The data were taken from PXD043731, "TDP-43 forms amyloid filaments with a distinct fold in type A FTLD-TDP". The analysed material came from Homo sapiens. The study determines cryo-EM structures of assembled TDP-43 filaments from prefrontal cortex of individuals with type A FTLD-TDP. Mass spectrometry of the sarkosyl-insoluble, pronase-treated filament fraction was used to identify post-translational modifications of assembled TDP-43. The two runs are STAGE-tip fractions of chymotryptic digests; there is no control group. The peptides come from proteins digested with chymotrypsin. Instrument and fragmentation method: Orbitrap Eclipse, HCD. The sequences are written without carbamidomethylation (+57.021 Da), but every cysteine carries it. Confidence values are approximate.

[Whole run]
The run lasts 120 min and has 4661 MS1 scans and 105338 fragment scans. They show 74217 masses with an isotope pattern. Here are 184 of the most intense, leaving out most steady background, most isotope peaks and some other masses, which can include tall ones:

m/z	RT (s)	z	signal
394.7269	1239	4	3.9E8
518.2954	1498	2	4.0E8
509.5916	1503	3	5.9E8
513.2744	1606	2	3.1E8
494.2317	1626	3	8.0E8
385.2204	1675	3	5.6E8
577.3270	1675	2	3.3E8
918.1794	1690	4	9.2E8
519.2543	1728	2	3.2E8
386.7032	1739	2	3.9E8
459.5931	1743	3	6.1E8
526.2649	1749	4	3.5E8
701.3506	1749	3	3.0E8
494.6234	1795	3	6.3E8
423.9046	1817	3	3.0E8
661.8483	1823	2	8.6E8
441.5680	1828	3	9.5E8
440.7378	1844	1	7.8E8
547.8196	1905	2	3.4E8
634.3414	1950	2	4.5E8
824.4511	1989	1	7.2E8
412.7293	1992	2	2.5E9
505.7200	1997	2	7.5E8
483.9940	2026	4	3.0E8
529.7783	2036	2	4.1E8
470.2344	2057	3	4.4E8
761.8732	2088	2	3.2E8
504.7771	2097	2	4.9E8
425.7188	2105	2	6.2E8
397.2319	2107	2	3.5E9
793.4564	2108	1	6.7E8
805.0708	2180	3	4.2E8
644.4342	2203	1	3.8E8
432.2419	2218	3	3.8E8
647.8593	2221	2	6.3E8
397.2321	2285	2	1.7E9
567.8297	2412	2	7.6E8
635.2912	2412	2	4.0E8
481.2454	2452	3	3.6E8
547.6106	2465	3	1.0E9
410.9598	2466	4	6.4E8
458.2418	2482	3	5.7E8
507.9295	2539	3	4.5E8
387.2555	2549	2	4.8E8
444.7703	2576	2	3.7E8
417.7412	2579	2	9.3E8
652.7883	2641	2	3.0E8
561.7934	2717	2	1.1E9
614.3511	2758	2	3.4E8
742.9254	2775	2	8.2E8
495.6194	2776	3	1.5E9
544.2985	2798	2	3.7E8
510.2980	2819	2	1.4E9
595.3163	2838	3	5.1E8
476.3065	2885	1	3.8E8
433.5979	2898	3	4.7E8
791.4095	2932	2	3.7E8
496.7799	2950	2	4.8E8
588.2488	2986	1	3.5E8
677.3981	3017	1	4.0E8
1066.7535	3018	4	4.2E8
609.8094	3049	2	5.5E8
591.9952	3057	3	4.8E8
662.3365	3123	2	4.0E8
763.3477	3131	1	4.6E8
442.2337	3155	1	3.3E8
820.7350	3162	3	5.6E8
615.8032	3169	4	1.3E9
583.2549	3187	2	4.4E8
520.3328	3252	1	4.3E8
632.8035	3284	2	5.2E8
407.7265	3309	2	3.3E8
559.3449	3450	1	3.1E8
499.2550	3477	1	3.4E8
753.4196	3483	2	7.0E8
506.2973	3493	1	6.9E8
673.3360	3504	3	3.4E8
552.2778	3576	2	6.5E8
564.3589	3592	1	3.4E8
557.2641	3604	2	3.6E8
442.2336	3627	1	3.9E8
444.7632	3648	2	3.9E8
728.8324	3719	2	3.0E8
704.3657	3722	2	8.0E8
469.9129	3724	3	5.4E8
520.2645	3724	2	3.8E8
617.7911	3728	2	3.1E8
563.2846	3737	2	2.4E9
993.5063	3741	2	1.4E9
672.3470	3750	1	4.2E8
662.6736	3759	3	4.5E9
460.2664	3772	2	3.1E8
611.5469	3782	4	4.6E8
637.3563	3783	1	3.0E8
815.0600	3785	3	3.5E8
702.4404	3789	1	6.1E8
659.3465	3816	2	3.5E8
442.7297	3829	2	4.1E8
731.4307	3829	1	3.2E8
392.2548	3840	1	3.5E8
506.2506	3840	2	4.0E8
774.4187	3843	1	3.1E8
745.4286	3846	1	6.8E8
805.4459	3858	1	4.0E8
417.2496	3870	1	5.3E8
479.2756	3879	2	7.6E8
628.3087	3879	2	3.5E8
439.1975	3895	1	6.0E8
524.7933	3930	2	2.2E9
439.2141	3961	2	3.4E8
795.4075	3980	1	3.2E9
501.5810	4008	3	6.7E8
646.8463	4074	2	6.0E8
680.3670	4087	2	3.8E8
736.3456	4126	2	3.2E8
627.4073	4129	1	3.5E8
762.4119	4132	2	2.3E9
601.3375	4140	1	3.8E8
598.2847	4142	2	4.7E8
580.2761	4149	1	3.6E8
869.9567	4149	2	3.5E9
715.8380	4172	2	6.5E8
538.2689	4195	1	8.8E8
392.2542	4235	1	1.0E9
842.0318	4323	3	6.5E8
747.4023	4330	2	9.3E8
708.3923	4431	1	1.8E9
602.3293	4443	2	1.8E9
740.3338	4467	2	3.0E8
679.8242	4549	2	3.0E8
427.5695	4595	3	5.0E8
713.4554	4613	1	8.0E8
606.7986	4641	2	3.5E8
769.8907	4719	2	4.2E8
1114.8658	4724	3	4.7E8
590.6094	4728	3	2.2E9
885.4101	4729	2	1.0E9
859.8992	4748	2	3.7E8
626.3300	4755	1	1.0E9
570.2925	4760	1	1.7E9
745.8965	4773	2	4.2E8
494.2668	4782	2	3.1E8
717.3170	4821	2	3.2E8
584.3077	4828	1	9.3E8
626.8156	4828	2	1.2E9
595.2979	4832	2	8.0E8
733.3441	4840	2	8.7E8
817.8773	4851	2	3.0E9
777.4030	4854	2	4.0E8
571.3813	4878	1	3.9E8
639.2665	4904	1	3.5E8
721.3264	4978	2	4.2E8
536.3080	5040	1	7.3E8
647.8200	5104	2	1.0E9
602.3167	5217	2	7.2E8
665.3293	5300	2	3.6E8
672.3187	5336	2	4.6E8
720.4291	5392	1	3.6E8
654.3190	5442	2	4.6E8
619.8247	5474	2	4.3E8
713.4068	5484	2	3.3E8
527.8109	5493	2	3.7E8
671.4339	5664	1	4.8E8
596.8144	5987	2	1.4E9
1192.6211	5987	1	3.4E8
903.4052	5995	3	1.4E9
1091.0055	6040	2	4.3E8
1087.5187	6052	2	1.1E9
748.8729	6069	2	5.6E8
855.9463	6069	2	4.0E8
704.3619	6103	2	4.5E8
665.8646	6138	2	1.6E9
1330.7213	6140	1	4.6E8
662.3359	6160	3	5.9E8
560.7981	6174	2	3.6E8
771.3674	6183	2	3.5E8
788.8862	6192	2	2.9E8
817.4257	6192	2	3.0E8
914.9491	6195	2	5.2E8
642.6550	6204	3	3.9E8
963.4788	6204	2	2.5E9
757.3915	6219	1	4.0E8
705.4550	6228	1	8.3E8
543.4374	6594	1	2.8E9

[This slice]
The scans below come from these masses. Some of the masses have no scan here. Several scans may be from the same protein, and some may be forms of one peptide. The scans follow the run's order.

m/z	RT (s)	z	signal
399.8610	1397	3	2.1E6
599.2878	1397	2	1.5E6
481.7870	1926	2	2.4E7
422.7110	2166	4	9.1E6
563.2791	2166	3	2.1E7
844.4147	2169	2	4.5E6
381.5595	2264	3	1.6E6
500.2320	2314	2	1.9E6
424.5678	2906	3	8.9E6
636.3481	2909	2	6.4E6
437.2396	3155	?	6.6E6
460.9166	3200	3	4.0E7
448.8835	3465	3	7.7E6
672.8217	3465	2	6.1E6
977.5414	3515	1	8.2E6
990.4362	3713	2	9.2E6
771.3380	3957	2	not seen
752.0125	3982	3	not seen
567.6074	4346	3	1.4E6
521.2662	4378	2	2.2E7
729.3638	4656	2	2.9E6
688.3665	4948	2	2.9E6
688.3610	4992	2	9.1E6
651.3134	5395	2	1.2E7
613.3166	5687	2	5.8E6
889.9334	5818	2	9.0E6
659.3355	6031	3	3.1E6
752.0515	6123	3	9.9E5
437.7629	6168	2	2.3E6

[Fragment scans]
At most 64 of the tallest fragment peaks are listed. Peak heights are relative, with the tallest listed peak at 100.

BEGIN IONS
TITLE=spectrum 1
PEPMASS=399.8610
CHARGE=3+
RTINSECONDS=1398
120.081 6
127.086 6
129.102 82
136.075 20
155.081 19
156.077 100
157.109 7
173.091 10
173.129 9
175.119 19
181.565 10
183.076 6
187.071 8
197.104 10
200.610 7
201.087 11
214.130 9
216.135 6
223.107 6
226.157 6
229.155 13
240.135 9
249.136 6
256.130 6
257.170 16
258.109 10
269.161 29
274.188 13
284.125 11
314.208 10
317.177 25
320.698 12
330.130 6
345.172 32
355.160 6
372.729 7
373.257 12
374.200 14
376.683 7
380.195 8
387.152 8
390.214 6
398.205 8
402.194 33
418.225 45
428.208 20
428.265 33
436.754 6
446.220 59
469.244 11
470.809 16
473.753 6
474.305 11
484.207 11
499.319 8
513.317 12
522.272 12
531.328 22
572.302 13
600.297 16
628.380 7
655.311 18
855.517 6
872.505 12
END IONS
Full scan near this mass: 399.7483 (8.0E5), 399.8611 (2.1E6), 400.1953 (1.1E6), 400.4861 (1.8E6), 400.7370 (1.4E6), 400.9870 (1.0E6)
Assignment: RGMTPGEAEIH
Probability correct: 99%
Not ruled out: none in contention
Protein: Band 4.1-like protein 1 (EPB41L1, Q9H4G0)
Peak identities: y1 156.077; b4 446.220; a4 418.225; b3 345.172; y2 269.161; a3 317.177; b4-H2O 428.208; y6 655.311; b6 600.297; a6 572.302; y4 469.244; int. PGEAE 484.207; int. PGE 284.125; b2-NH3 197.104; b3(2+) 173.091; int. GEA 258.109; b2 214.130; y3-H2O 380.195; int. GEAE 387.152; y3 398.205; y7(2+) 376.683; int. EAE 330.130; int. TPG 256.130; int. PGEA 355.160

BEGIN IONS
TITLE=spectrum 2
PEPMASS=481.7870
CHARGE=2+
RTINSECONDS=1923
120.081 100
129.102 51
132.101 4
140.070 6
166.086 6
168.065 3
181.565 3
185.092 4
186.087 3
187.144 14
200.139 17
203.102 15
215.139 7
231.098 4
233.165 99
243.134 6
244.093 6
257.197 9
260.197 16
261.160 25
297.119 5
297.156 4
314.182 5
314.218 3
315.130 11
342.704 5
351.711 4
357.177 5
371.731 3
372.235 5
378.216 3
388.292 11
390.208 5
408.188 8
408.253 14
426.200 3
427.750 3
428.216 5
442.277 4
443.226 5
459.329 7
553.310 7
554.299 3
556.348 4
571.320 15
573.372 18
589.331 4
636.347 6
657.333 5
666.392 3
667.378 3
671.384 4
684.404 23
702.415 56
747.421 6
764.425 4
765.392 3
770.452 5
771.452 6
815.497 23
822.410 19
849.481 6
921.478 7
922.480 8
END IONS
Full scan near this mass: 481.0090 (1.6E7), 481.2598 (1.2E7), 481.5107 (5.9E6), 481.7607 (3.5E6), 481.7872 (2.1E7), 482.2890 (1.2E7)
Assignment: FLENAKKL
Probability correct: 99%
Not ruled out: none in contention
Protein: Band 4.1-like protein 1 (EPB41L1, Q9H4G0) (or a close relative)
Peak identities: imm. F 120.081; a2 233.165; y6 702.415; b2 261.160; y6-H2O 684.404; y7 815.497; y5 573.372; int. AK 200.139; y2 260.197; y7(2+) 408.253; y3 388.292; int. ENA 315.130; int. KK 257.197; int. LE-CO 215.139; y4 459.329; int. EN 244.093; int. LE 243.134; int. ENA-H2O 297.119; y6-H2O(2+) 342.704; int. LEN 357.177; int. NAK 314.182; int. LENA 428.216; int. ENAK 443.226; y1 132.101; y5-NH3 556.348; int. NAKK 442.277; y6(2+) 351.711; int. NA 186.087

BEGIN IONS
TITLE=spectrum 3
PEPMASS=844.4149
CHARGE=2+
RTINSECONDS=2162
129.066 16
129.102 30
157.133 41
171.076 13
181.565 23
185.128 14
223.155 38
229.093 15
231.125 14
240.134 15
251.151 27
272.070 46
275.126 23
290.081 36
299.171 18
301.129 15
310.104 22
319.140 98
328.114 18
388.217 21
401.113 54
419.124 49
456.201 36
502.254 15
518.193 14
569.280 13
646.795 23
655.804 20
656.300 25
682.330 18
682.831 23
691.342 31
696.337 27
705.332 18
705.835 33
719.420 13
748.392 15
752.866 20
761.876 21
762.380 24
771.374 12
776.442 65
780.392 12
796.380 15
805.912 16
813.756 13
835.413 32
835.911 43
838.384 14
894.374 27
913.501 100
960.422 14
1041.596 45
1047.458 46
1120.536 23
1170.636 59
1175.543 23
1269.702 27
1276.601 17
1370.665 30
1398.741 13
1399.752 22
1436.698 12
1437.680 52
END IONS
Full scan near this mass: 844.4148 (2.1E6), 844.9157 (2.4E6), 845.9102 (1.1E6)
Assignment: ECEVEKHGRGQVLF
Probability correct: 99%
Not ruled out: none in contention
Protein: Band 4.1-like protein 1 (EPB41L1, Q9H4G0)
Peak identities: y8 913.501; y7 776.442; y10 1170.636; b3-H2O 401.113; b3 419.124; b2-H2O 272.070; y9 1041.596; prec-H2O(2+) iso1 835.911; b2 290.081; prec-H2O(2+) 835.413; y11 1269.702; b7-H2O 894.374; b11(2+) iso1 656.300; b13(2+) iso1 762.380; b11-H2O(2+) 646.795; y12 iso1 1399.752; b13(2+) 761.876; b11(2+) 655.804; b13-H2O(2+) 752.866; b12(2+) 705.332; b4 518.193; y12 1398.741; y6 719.420; y13-NH3(2+) 771.374

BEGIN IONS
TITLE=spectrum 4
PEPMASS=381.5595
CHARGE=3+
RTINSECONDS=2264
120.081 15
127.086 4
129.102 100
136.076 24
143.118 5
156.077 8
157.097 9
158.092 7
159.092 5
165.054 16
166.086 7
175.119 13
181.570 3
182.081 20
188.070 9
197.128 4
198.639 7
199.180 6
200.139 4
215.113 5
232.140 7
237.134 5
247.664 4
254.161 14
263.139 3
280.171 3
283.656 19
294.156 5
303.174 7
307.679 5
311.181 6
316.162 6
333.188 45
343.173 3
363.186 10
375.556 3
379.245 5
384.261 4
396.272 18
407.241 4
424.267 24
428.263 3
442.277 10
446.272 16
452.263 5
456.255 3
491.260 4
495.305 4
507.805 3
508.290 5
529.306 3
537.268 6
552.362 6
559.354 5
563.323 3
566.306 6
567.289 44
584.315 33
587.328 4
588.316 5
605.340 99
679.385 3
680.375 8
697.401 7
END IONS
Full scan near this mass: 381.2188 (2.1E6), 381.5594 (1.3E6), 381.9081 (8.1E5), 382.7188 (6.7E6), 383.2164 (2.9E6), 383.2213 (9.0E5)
Assignment: QLRADIITGR
Probability correct: 99%
Not ruled out: none in contention
Protein: Band 4.1-like protein 1 (EPB41L1, Q9H4G0)
Peak identities: y3 333.188; b5-NH3 567.289; b5 584.315; b5-H2O(2+) 283.656; y4 446.272; y1 175.119; b6-NH3 680.375; y2 232.140; y1-NH3 158.092; b6 697.401; b5-H2O 566.306; y3-NH3 316.162; b4-NH3 452.263; y5 559.354; y2-NH3 215.113; int. LRAD 456.255; y4-H2O 428.263; y9(2+) 507.805; prec-H2O(3+) 375.556; b6-H2O 679.385; int. RAD 343.173

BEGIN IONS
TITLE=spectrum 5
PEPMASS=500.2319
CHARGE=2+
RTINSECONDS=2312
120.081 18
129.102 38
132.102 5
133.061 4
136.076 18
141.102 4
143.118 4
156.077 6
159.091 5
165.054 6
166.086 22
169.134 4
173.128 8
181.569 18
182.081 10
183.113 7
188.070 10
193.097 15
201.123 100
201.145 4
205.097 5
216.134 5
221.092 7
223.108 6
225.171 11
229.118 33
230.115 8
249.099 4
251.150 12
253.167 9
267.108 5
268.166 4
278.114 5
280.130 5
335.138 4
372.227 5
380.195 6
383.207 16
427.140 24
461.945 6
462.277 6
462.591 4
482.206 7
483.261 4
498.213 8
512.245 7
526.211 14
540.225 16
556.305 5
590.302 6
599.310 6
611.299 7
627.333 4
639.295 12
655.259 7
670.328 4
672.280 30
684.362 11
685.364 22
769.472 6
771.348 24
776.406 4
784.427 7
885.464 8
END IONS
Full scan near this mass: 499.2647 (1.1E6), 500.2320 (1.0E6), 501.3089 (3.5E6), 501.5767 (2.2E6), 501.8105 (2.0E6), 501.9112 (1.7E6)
Assignment: DLVCEHLN
Probability correct: 99%
Not ruled out: none in contention
Protein: Band 4.1-like protein 1 (EPB41L1, Q9H4G0)
Peak identities: a2 201.123; b2 229.118; y5 672.280; y6 771.348; int. CEH 427.140; y3 383.207; int. CEHL 540.225; int. VCEH 526.211; y4 512.245; y5-NH3 655.259; int. EHL 380.195; y1 133.061

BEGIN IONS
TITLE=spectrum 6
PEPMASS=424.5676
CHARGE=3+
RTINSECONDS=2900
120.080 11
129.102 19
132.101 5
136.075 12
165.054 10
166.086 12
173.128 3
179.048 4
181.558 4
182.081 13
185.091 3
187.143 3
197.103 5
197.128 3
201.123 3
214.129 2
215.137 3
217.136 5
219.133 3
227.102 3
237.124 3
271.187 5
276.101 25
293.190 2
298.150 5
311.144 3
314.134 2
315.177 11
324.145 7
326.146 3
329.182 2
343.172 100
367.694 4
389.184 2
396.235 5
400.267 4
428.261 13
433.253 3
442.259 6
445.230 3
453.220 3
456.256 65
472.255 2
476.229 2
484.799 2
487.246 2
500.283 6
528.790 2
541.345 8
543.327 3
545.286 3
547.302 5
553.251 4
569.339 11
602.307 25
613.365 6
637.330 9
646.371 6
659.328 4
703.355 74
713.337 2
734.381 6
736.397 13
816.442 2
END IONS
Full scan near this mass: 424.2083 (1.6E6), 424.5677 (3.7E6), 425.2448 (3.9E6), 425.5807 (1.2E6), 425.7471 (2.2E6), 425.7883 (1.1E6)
Assignment: RADIITGRLPC
Probability correct: 99%
Not ruled out: none in contention
Protein: Band 4.1-like protein 1 (EPB41L1, Q9H4G0)
Peak identities: b3 343.172; y6 703.355; b4 456.256; y2 276.101; y5 602.307; a4 428.261; a3 315.177; b5 569.339; a5 541.345; b8(2+) 442.259; y1 179.048; b8-H2O(2+) 433.253; int. IT-CO 187.143; b3-NH3 326.146; int. IT-H2O 197.128; y4 545.286; int. IT 215.137; y7 816.442; int. GR 214.129; y3 389.184

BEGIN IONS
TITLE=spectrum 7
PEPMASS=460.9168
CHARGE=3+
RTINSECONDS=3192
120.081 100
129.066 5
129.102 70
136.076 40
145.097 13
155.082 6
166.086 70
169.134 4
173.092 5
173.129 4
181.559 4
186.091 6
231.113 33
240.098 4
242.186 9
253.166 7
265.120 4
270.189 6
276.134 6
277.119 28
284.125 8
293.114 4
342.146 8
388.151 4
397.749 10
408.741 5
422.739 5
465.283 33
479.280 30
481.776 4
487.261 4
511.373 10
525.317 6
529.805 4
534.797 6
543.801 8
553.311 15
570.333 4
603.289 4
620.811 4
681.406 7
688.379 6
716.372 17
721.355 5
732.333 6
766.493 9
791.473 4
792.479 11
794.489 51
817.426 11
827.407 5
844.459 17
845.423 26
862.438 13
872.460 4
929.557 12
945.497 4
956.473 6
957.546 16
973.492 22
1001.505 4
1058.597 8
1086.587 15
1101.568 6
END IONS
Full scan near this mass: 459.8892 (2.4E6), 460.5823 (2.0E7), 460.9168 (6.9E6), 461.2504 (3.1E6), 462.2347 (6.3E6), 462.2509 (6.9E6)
Assignment: IKIRPGEYEQF isolated at M+1
Probability correct: 98%
Not ruled out: none in contention
Protein: Band 4.1-like protein 1 (EPB41L1, Q9H4G0)
Peak identities: imm. F 120.081; y1 166.086; b7 794.489; imm. Y 136.076; b8(2+) 479.280; y2-NH3 277.119; b8 957.546; b9 1086.587; a8 929.557; b7(2+) 397.749; b4 511.373; b2 242.186; a7 766.493; b9(2+) 543.801; a9 1058.597; int. PGE 284.125; y2-H2O 276.134; int. PG 155.082; b9-H2O(2+) 534.797; b3-H2O(2+) 169.134; int. EY-CO 265.120; int. EY 293.114

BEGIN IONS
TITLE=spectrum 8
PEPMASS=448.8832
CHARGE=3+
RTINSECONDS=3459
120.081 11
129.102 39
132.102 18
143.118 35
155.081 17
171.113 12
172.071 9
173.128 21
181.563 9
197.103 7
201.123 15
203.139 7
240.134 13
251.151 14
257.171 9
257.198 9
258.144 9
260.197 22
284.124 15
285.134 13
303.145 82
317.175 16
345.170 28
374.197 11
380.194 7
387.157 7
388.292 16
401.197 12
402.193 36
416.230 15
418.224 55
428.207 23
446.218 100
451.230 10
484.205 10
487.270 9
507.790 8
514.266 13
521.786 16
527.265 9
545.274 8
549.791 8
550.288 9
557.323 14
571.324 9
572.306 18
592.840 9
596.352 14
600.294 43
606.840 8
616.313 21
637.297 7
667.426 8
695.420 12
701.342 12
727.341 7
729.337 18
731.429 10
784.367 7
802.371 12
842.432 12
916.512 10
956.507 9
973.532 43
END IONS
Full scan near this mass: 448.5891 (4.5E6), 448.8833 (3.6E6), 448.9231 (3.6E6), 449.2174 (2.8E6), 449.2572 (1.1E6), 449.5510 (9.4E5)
Against scan 1, the neutral mass is about 147.07 Da heavier. Recurring here: that scan's b3, b4 and b6. Shifted by that mass: that scan's y1 to 303.145 (y2 here), y2 to 416.230 (y3 here), y3 to 545.274 (y4 here), y4 to 616.313 (y5 here), y6 to 802.371 (y7 here).
Assignment: RGMTPGEAEIHF
Probability correct: 99%
Not ruled out: none in contention
Protein: Band 4.1-like protein 1 (EPB41L1, Q9H4G0)
Peak identities: b4 446.218; y2 303.145; a4 418.224; b6 600.294; b3 345.170; b4-H2O 428.207; y5 616.313; b7 729.337; a3 317.175; y3 416.230; int. PGE 284.124; y2-H2O 285.134; a7 701.342; y7 802.371; imm. F 120.081; int. AEIH 451.230; int. PGEAE 484.205; y4-H2O 527.265; y4 545.274; y6-H2O 727.341; b2-NH3 197.103; int. EIH 380.194; y7-H2O 784.367

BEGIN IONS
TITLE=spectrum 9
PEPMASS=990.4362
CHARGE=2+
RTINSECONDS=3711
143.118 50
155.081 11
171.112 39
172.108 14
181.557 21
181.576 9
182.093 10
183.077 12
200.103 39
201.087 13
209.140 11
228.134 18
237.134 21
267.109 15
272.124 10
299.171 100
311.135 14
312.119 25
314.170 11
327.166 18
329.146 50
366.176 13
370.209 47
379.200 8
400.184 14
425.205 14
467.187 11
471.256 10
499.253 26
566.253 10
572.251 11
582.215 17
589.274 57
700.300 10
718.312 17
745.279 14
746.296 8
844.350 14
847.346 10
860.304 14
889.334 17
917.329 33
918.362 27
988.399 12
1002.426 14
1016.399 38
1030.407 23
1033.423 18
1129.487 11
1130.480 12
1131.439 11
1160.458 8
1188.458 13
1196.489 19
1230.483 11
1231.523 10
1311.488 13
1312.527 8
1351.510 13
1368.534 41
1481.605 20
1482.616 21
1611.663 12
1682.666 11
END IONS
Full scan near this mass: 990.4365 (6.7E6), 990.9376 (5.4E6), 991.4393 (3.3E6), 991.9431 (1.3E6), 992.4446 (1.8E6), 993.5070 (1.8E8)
Assignment: AVQAELGDYDAEEHVGNY
Probability correct: 99%
Not ruled out: none in contention
Protein: Band 4.1-like protein 1 (EPB41L1, Q9H4G0)
Peak identities: b3 299.171; y5 589.274; a2 143.118; int. QAE 329.146; b4 370.209; y12 1368.534; int. QA 200.103; b2 171.112; y9-NH3 1016.399; b5 499.253; y13 iso1 1482.616; int. HV 237.134; y13 1481.605; y10 1196.489; y9 1033.423; int. VQ 228.134; y6 718.312; int. EH 267.109; int. QAE-H2O 311.135; int. QA-CO 172.108; int. AE 201.087; y12-NH3 1351.510; int. EHV 366.176; int. AE-H2O 183.077; int. HV-CO 209.140; int. AEEH 467.187; y5-NH3 572.251; int. AEL 314.170; a5 471.256; y6-H2O 700.300; y7 847.346

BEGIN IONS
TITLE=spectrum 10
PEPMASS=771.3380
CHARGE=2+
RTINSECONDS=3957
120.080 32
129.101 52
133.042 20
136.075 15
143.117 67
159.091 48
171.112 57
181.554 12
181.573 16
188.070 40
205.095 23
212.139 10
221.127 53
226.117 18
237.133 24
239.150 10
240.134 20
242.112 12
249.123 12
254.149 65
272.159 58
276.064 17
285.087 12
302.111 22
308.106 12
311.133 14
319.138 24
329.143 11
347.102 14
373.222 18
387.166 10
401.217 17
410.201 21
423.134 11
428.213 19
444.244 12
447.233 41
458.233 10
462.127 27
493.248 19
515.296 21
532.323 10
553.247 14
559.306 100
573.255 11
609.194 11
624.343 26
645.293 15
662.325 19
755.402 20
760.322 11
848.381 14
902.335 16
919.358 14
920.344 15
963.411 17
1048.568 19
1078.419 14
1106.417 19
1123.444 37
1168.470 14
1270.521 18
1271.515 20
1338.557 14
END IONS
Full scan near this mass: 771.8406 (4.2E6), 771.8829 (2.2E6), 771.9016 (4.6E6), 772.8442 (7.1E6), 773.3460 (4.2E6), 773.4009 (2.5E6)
Assignment: GLTFCDADSQKNW
Probability correct: 99%
Not ruled out: none in contention
Protein: Band 4.1-like protein 1 (EPB41L1, Q9H4G0)
Peak identities: a2 143.117; b3-H2O 254.149; b3 272.159; b2 171.112; int. TF-CO 221.127; imm. W 159.091; y3 447.233; y9 1123.444; imm. F 120.080; int. CDAD 462.127; y2 319.138; y1 205.095; y2-NH3 302.111; imm. C(cam) 133.042; y10 iso1 1271.515; y9-NH3 1106.417; y5 662.325; y10 1270.521; b4-H2O 401.217; y8 963.411; int. CD 276.064; y5-NH3 645.293; b10-NH3 1078.419; y7 848.381; int. CDA 347.102; int. TF 249.123; int. FC 308.106; int. FCD 423.134; y6-NH3 760.322; int. SQKN 458.233

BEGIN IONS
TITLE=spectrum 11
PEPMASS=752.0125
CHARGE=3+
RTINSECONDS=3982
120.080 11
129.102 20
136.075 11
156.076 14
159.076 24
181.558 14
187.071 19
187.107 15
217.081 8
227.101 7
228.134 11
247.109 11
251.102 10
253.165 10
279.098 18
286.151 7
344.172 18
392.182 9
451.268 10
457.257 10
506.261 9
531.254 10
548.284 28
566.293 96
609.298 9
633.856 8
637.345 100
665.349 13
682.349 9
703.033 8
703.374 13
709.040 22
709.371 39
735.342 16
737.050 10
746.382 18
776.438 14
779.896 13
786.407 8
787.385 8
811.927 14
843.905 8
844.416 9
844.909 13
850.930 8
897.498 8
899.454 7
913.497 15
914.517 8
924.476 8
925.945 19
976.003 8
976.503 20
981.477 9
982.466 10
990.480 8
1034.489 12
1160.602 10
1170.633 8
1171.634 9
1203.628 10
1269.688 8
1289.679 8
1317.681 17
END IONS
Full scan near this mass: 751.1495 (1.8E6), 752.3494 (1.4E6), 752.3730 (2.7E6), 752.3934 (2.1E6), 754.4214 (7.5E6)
Assignment: DASEYECEVEKHGRGQVLF isolated at M+1
Probability correct: 99%
Not ruled out: none in contention
Protein: Band 4.1-like protein 1 (EPB41L1, Q9H4G0)
Peak identities: a2 159.076; y15(2+) 925.945; b2 187.071; y8 913.497; y7 776.438; y13(2+) 779.896; imm. Y 136.075; imm. F 120.080; y8(2+) 457.257; y10 iso1 1171.634; y14(2+) 844.416; y16-H2O(2+) 981.477; y11 1269.688; y16(2+) 990.480; y10 1170.633

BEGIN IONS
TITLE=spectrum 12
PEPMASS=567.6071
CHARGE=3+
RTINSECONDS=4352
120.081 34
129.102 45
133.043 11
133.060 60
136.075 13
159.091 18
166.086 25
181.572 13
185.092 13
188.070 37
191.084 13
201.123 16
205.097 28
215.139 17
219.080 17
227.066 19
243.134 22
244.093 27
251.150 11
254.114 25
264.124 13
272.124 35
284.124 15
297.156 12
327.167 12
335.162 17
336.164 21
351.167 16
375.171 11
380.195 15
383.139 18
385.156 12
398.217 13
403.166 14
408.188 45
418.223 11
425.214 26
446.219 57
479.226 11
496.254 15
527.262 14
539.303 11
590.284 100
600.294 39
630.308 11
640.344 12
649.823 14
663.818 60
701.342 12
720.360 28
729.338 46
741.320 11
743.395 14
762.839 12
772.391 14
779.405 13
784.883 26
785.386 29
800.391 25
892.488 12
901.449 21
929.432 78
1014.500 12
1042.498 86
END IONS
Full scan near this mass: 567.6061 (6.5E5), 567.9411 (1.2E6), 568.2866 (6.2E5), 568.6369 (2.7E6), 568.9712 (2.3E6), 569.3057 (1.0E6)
Against scan 8, the neutral mass is about 356.17 Da heavier. The peaks in common include that scan's b4, b6 and b7. Moved by the same mass: that scan's y3 to 772.391 (y6 here), y4 to 901.449 (y7 here).
Assignment: RGMTPGEAEIHFLEN
Probability correct: 99%
Not ruled out: none in contention
Protein: Band 4.1-like protein 1 (EPB41L1, Q9H4G0)
Peak identities: b11(2+) 590.284; b10 1042.498; b12(2+) 663.818; y1 133.060; b4 446.219; b7 729.338; b6 600.294; imm. F 120.081; b14(2+) iso1 785.386; b13(2+) 720.360; y2-H2O 244.093; b14(2+) 784.883; int. EI 243.134; y7 901.449; int. EI-CO 215.139; int. PGE 284.124; int. EIH 380.195; y6 772.391; int. EIHF 527.262; int. IHF 398.217; a10 1014.500; a7 701.342; a4 418.223; int. IH 251.150

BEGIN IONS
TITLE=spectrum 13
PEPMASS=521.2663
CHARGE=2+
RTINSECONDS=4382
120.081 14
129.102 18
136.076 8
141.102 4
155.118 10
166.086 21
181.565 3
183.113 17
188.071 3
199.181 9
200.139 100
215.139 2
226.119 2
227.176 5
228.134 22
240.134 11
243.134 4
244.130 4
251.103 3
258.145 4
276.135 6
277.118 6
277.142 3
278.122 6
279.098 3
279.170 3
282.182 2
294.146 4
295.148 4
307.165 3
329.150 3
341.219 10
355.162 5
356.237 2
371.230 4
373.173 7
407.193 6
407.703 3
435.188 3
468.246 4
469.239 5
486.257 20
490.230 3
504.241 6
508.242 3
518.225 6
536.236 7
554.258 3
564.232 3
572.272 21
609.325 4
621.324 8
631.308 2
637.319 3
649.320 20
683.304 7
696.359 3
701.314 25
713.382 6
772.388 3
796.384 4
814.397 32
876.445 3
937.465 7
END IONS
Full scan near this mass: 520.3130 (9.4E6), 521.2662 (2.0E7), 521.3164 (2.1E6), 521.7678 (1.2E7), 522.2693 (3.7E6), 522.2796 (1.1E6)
Assignment: NLLEKDYF
Probability correct: 99%
Not ruled out: none in contention
Protein: Band 4.1-like protein 1 (EPB41L1, Q9H4G0) (or a close relative)
Peak identities: a2 200.139; y6 814.397; y5 701.314; b2 228.134; y1 166.086; y4 572.272; int. LEKD 486.257; imm. F 120.081; int. EK-H2O 240.134; b3 341.219; int. LL-CO 199.181; imm. Y 136.076; int. EKD 373.173; y5-H2O 683.304; int. EKDY 536.236; b6 713.382; int. KDY 407.193; int. EKD-H2O 355.162; int. LL 227.176; y6-H2O 796.384; int. KD 244.130; int. EK 258.145; int. LEK 371.230; int. LE 243.134; b7 876.445; y6(2+) 407.703; int. DY-CO 251.103; b6-NH3 696.359; int. DY 279.098; y2 329.150; y4-H2O 554.258; int. LE-CO 215.139

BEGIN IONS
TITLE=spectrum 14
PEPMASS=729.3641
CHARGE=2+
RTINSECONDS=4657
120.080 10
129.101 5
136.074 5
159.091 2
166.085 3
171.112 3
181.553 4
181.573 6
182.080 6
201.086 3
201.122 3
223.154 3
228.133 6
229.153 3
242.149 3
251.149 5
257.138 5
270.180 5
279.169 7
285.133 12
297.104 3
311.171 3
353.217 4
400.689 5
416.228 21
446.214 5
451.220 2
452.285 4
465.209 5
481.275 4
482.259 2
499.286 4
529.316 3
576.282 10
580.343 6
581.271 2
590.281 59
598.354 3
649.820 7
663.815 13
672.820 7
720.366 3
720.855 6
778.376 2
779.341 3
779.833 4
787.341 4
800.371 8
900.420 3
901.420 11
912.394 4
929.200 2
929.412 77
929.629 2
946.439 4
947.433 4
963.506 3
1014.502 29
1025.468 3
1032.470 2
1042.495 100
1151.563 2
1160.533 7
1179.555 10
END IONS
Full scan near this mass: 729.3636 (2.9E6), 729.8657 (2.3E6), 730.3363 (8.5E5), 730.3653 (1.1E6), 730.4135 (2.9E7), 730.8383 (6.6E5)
Relative to scan 8, the neutral mass is about 113.09 Da heavier. Recurring here: scan 8's b4. Shifted by that mass: that scan's y2 to 416.228 (y3 here), y3 to 529.316 (y4 here).
Assignment: RGMTPGEAEIHFL
Probability correct: 99%
Not ruled out: none in contention
Protein: Band 4.1-like protein 1 (EPB41L1, Q9H4G0)
Peak identities: b10 1042.495; b9 929.412; b11(2+) 590.281; a10 1014.502; y3 416.228; b12(2+) 663.815; int. HF 285.133; a9 901.420; imm. F 120.080; b11 1179.555; b8 800.371; y2 279.169; prec-NH3(2+) 720.855; int. IH 251.149; b9(2+) 465.209; b4 446.214; int. HF-CO 257.138; b8(2+) 400.689; b9-NH3 912.394; b10-NH3 1025.468; int. EA 201.086; y4 529.316; int. IH-CO 223.154; a11 1151.563; b11-H2O(2+) 581.271

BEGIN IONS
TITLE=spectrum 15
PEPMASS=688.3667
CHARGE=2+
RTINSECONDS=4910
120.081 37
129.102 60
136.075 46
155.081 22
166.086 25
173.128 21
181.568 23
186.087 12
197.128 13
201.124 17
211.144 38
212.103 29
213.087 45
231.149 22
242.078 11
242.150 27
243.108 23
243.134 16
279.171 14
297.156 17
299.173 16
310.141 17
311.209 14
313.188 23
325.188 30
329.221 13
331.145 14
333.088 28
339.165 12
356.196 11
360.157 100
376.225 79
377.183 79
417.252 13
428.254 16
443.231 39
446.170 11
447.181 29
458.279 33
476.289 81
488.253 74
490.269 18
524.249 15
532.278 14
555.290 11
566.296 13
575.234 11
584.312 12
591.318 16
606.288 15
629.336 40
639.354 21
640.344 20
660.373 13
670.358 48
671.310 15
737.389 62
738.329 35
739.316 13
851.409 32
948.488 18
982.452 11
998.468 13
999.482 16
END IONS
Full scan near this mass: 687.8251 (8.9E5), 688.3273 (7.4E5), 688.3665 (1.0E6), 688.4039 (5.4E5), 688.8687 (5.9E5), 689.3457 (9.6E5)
Assignment: TVKFYPPDPAQL
Probability correct: 90%
Not ruled out: none in contention
Protein: Band 4.1-like protein 1 (EPB41L1, Q9H4G0)
Peak identities: b4 476.289; y7 737.389; imm. Y 136.075; y11-NH3(2+) 629.336; imm. F 120.081; b4-H2O 458.279; y2-H2O 242.150; y3-H2O 313.188; b5 639.354; a2 173.128; y6 640.344; b8 948.488; int. PPD 310.141; b2 201.124; int. PAQ 297.156; y2-NH3 243.134; y4 428.254; int. PPDPAQ 606.288; b3-H2O 311.209; b3 329.221

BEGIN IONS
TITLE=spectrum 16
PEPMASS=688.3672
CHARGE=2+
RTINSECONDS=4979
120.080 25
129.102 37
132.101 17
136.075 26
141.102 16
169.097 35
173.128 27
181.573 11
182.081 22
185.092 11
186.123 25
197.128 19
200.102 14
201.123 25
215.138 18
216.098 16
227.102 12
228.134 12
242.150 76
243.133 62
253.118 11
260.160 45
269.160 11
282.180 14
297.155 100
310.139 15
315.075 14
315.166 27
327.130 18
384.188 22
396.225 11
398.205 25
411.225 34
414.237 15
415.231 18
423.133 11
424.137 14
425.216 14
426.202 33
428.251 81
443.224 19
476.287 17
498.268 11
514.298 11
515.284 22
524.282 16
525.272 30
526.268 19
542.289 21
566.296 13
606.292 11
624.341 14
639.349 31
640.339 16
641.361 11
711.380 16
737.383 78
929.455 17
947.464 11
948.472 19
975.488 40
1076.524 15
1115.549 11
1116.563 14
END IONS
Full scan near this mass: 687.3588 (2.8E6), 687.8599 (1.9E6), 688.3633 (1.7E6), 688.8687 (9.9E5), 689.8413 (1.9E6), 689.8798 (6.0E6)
Same precursor as scan 15. Shared peaks include that scan's b2, b4, b5, b8, y4 and y7.
Assignment: TVKFYPPDPAQL
Probability correct: 99%
Not ruled out: none in contention
Protein: Band 4.1-like protein 1 (EPB41L1, Q9H4G0)
Peak identities: int. PAQ 297.155; y4 428.251; y7 737.383; y2-H2O 242.150; y2-NH3 243.133; y2 260.160; y4-NH3 411.225; b5 639.349; y5-H2O 525.272; a2 173.128; imm. Y 136.075; b2 201.123; imm. F 120.080; b8 948.472; y1 132.101; b4 476.287; int. PPD 310.139; b10 1116.563

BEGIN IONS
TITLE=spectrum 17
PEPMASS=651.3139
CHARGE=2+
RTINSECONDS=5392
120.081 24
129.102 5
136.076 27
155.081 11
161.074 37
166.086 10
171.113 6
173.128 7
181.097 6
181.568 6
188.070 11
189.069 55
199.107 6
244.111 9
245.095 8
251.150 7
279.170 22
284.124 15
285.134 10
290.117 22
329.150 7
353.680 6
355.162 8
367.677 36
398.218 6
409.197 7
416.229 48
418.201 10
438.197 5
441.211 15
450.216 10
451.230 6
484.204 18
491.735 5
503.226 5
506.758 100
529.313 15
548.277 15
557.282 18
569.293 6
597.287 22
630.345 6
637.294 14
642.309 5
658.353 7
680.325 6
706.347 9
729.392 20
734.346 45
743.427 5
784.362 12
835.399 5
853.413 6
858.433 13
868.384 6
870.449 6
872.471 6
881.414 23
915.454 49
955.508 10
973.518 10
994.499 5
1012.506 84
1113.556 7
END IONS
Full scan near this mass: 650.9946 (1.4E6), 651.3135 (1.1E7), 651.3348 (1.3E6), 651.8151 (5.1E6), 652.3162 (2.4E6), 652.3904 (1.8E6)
Relative to scan 14, the neutral mass is about 156.10 Da lighter. Recurring here: that scan's y2, y3 and y4. Shifted by that mass: that scan's b4 to 290.117 (b3 here).
Assignment: GMTPGEAEIHFL
Probability correct: 99%
Not ruled out: none in contention
Protein: Band 4.1-like protein 1 (EPB41L1, Q9H4G0)
Peak identities: y9(2+) 506.758; y9 1012.506; b2 189.069; y8 915.454; y3 416.229; a2 161.074; imm. F 120.081; int. PGEAEI 597.287; y2 279.170; b3 290.117; y6 729.392; int. PGEAE 484.204; y10(2+) 557.282; y10-H2O(2+) 548.277; int. PGE 284.124; y4 529.313; y7 858.433; int. PG 155.081; int. HF 285.134; int. PGEA 355.162; int. IH 251.150; y5 658.353; y10 1113.556; int. TP-CO 171.113; int. TP-H2O 181.097; int. AEIH 451.230; y3-H2O 398.218; int. TP 199.107; b9-H2O 868.384; y9-H2O 994.499; b10-H2O(2+) 503.226; prec-H2O(2+) 642.309

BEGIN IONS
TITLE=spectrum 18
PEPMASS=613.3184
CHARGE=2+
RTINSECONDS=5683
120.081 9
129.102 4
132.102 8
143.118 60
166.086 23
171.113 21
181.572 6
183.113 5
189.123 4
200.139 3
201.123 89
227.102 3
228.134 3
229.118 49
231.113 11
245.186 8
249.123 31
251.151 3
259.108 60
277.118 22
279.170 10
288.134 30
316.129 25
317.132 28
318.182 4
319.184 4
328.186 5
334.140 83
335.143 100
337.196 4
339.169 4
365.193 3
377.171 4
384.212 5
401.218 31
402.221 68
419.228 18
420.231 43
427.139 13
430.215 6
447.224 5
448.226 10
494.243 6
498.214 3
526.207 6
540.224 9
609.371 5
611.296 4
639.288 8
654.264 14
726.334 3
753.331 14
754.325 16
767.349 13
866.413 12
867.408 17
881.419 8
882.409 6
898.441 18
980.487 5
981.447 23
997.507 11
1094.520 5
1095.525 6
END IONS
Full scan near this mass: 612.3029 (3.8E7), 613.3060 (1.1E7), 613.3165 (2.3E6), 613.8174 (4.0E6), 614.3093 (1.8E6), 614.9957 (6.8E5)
Relative to scan 5, the neutral mass is about 226.17 Da heavier. Shared peaks include that scan's b2. Shifted by that mass: that scan's y3 to 609.371 (y5 here), y5 to 898.441 (y7 here), y6 to 997.507 (y8 here).
Assignment: DLVCEHLNLL
Probability correct: 99%
Not ruled out: none in contention
Protein: Band 4.1-like protein 1 (EPB41L1, Q9H4G0)
Peak identities: a2 201.123; b2 229.118; b8 981.447; y7 898.441; b7 867.408; b6 754.325; int. CEH 427.139; y8 997.507; int. CEHL 540.224; y1 132.102; y7-NH3 881.419; y2 245.186; int. VCEH 526.207; b9 iso1 1095.525; y8-NH3 980.487; y5 609.371; b9 1094.520; b3 328.186; int. HLN 365.193

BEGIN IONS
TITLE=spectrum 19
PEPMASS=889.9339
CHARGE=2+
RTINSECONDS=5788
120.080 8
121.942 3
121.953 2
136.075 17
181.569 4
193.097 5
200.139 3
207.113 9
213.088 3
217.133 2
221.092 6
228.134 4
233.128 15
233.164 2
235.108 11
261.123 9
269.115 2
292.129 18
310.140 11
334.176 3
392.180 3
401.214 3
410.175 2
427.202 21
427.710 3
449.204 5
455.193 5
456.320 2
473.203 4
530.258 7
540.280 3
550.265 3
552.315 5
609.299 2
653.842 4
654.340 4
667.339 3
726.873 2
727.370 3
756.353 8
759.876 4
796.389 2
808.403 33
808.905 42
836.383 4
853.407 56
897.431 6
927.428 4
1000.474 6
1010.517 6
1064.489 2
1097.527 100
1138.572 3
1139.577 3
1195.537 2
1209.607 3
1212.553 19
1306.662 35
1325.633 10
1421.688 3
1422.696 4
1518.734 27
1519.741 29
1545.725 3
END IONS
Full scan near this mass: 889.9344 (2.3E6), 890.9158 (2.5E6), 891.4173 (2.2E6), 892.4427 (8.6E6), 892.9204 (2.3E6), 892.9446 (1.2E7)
Assignment: YPPDPAQLTEDITRY
Probability correct: 99%
Not ruled out: none in contention
Protein: Band 4.1-like protein 1 (EPB41L1, Q9H4G0) (or a close relative)
Peak identities: y14(2+) iso1 808.905; y11 1306.662; y14(2+) 808.403; y13 iso1 1519.741; y13 1518.734; imm. Y 136.075; a2 233.128; int. PPD 310.140; b2 261.123; y7 897.431; y8 1010.517; b4-H2O 455.193; y4 552.315; y11(2+) iso1 654.340; b4 473.203; y12 iso1 1422.696; y11(2+) 653.842; y13(2+) 759.876; y12 1421.688; y5 667.339; y10 1209.607; y9 iso1 1139.577; y9 1138.572; y6 796.389

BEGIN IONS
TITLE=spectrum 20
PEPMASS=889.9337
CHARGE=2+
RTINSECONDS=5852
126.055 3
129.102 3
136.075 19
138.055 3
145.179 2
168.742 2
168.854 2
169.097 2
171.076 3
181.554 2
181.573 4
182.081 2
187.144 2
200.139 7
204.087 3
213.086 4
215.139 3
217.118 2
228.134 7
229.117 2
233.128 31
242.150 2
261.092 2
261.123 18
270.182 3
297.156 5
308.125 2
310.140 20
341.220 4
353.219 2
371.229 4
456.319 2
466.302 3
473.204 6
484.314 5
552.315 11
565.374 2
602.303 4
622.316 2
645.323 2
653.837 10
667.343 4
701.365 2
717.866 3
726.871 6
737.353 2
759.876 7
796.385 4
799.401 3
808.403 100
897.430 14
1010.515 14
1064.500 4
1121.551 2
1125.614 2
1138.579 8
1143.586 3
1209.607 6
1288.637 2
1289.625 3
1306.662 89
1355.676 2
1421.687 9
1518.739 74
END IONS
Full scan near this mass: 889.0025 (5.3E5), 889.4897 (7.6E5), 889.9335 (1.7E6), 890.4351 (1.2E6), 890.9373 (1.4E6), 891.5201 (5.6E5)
The same precursor as scan 19. The peaks in common include that scan's y9, y10, y11, y11(2+), y12, y13, y13(2+) and y14(2+).
Assignment: YPPDPAQLTEDITRY
Probability correct: 99%
Not ruled out: none in contention
Protein: Band 4.1-like protein 1 (EPB41L1, Q9H4G0) (or a close relative)
Peak identities: y14(2+) 808.403; y11 1306.662; y13 1518.739; a2 233.128; int. PPD 310.140; imm. Y 136.075; b2 261.123; y7 897.430; y8 1010.515; y4 552.315; y11(2+) 653.837; y12 1421.687; y9 1138.579; y13(2+) 759.876; b4 473.204; y10 1209.607; int. PAQ 297.156; y5 667.343; y6 796.385; int. PD 213.086; y11-NH3 1289.625; b14(2+) 799.401; int. LT 215.139; y1 182.081; int. QL 242.150; int. LT-CO 187.144; int. PDPAQL 622.316; int. PA 169.097; y9-NH3 1121.551; y11-NH3(2+) 645.323; int. DI 229.117

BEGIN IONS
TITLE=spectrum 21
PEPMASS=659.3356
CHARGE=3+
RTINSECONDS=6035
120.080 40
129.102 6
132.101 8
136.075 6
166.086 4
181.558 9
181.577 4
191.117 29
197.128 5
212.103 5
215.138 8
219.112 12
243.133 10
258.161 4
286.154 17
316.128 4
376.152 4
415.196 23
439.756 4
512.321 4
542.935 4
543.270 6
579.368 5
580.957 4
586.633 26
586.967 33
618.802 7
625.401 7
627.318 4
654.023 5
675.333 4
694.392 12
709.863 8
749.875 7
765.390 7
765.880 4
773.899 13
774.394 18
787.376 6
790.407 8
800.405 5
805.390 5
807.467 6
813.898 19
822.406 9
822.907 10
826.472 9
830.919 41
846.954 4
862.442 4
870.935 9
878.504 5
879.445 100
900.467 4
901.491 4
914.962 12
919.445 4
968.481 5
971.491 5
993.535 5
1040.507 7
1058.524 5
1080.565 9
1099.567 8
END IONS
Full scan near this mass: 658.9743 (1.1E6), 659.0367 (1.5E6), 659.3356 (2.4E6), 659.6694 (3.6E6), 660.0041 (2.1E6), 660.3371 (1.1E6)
Assignment: FAPNQTRELEERIMEL
Probability correct: 99%
Not ruled out: none in contention
Protein: Band 4.1-like protein 1 (EPB41L1, Q9H4G0)
Peak identities: y14(2+) 879.445; y13(2+) 830.919; imm. F 120.080; y14(3+) iso1 586.967; a2 191.117; y14(3+) 586.633; y12(2+) iso1 774.394; y12(2+) 773.899; b2 219.112; y15(2+) 914.962; y13-NH3(2+) iso1 822.907; y2-H2O 243.133; y14-NH3(2+) 870.935; y13-NH3(2+) 822.406; y11(2+) 709.863; y1 132.101; y6 790.407; y12-NH3(2+) 765.390; b9-NH3 1040.507; int. PN 212.103; y7 919.445

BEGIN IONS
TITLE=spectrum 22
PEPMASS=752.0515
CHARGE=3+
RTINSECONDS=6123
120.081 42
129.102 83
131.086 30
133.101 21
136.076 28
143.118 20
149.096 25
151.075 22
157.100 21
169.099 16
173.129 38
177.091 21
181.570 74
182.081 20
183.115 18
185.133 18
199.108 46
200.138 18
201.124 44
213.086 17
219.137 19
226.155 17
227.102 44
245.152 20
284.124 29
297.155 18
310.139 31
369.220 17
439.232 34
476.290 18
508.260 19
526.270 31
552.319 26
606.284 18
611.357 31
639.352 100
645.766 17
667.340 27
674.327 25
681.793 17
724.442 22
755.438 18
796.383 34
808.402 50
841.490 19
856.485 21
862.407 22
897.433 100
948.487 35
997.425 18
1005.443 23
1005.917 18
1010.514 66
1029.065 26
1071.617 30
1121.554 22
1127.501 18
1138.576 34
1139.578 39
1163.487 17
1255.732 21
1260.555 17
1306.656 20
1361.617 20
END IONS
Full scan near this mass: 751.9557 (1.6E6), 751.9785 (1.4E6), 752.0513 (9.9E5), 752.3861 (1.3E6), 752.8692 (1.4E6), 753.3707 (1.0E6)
Compared with scan 19, the neutral mass is about 475.28 Da heavier. The peaks in common include scan 19's y4, y5, y6, y7, y8, y9, y11 and y14(2+). Moved by the same mass: scan 19's b4 to 948.487 (b8 here).
Assignment: TVKFYPPDPAQLTEDITRY
Probability correct: 99%
Not ruled out: none in contention
Protein: Band 4.1-like protein 1 (EPB41L1, Q9H4G0)
Peak identities: y7 897.433; b5 639.352; y8 1010.514; y14(2+) 808.402; b2 201.124; imm. F 120.081; y9 iso1 1139.578; a2 173.129; b8 948.487; y9 1138.576; y6 796.383; y3 439.232; int. PPD 310.139; a5 611.357; int. DPA 284.124; imm. Y 136.076; y5 667.340; y4 552.319; y9-NH3 1121.554; y11 1306.656; y1 182.081; int. PAQ 297.155; b2-H2O 183.115; b4 476.290

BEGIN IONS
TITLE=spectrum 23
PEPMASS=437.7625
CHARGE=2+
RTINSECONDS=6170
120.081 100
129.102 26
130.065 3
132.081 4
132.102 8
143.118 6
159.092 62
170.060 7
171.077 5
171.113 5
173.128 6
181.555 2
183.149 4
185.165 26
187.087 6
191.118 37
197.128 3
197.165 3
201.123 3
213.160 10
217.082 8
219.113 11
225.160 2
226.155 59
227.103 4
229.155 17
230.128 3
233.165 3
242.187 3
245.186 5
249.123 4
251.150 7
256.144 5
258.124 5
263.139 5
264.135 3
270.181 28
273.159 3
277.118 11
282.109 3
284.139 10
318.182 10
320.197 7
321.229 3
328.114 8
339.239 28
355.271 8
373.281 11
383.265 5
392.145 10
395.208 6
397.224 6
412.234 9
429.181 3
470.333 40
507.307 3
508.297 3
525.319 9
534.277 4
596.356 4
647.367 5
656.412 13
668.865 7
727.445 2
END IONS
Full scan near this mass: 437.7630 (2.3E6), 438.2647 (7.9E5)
Assignment: FAWPKIL
Probability correct: 99%
Not ruled out: none in contention
Protein: Band 4.1-like protein 1 (EPB41L1, Q9H4G0) (or a close relative)
Peak identities: imm. F 120.081; imm. W 159.092; int. PK 226.155; y4 470.333; a2 191.118; int. PKI 339.239; y5 656.412; y3 373.281; b2 219.113; int. WP 284.139; int. WPK 412.234; int. WPKI 525.319; y1 132.102; y3-H2O 355.271; y5-NH3(2+) 320.197; y2 245.186; int. AW 258.124; int. WP-CO 256.144; int. KI 242.187; int. AW-CO 230.128; y6 727.445

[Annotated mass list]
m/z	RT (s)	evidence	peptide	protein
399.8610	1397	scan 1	RGMTPGEAEIH	EPB41L1
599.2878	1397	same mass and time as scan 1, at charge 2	RGMTPGEAEIH	EPB41L1
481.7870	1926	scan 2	FLENAKKL	EPB41L1 (or a close relative)
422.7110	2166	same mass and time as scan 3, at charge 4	ECEVEKHGRGQVLF	EPB41L1
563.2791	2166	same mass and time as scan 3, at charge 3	ECEVEKHGRGQVLF	EPB41L1
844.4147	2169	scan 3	ECEVEKHGRGQVLF	EPB41L1
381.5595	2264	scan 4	QLRADIITGR	EPB41L1
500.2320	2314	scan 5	DLVCEHLN	EPB41L1
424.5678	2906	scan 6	RADIITGRLPC	EPB41L1
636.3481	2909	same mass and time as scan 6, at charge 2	RADIITGRLPC	EPB41L1
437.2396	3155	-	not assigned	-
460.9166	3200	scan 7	IKIRPGEYEQF isolated at M+1	EPB41L1
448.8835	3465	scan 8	RGMTPGEAEIHF	EPB41L1
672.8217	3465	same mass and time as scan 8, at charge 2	RGMTPGEAEIHF	EPB41L1
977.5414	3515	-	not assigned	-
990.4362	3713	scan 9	AVQAELGDYDAEEHVGNY	EPB41L1
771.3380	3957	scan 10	GLTFCDADSQKNW	EPB41L1
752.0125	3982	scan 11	DASEYECEVEKHGRGQVLF isolated at M+1	EPB41L1
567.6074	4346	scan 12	RGMTPGEAEIHFLEN	EPB41L1
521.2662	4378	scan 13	NLLEKDYF	EPB41L1 (or a close relative)
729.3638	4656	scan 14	RGMTPGEAEIHFL	EPB41L1
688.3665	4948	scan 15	TVKFYPPDPAQL	EPB41L1
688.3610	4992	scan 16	TVKFYPPDPAQL	EPB41L1
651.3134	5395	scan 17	GMTPGEAEIHFL	EPB41L1
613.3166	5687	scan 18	DLVCEHLNLL	EPB41L1
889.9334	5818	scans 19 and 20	YPPDPAQLTEDITRY	EPB41L1 (or a close relative)
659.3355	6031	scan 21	FAPNQTRELEERIMEL	EPB41L1
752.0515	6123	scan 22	TVKFYPPDPAQLTEDITRY	EPB41L1
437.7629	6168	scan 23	FAWPKIL	EPB41L1 (or a close relative)

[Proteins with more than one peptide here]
- Scans 1, 2, 3, 4, 5, 6, 7, 8, 9, 10, 11, 12, 13, 14, 15, 16, 17, 18, 19, 20, 21, 22 and 23: 21 peptides of Band 4.1-like protein 1 (EPB41L1, Q9H4G0). These scans cover residues 105-151, 172-190, 195-207, 219-236, 242-257, 262-280, 319-325 and 336-346 of its 881 residues. 4 of the peptides could also come from a close relative.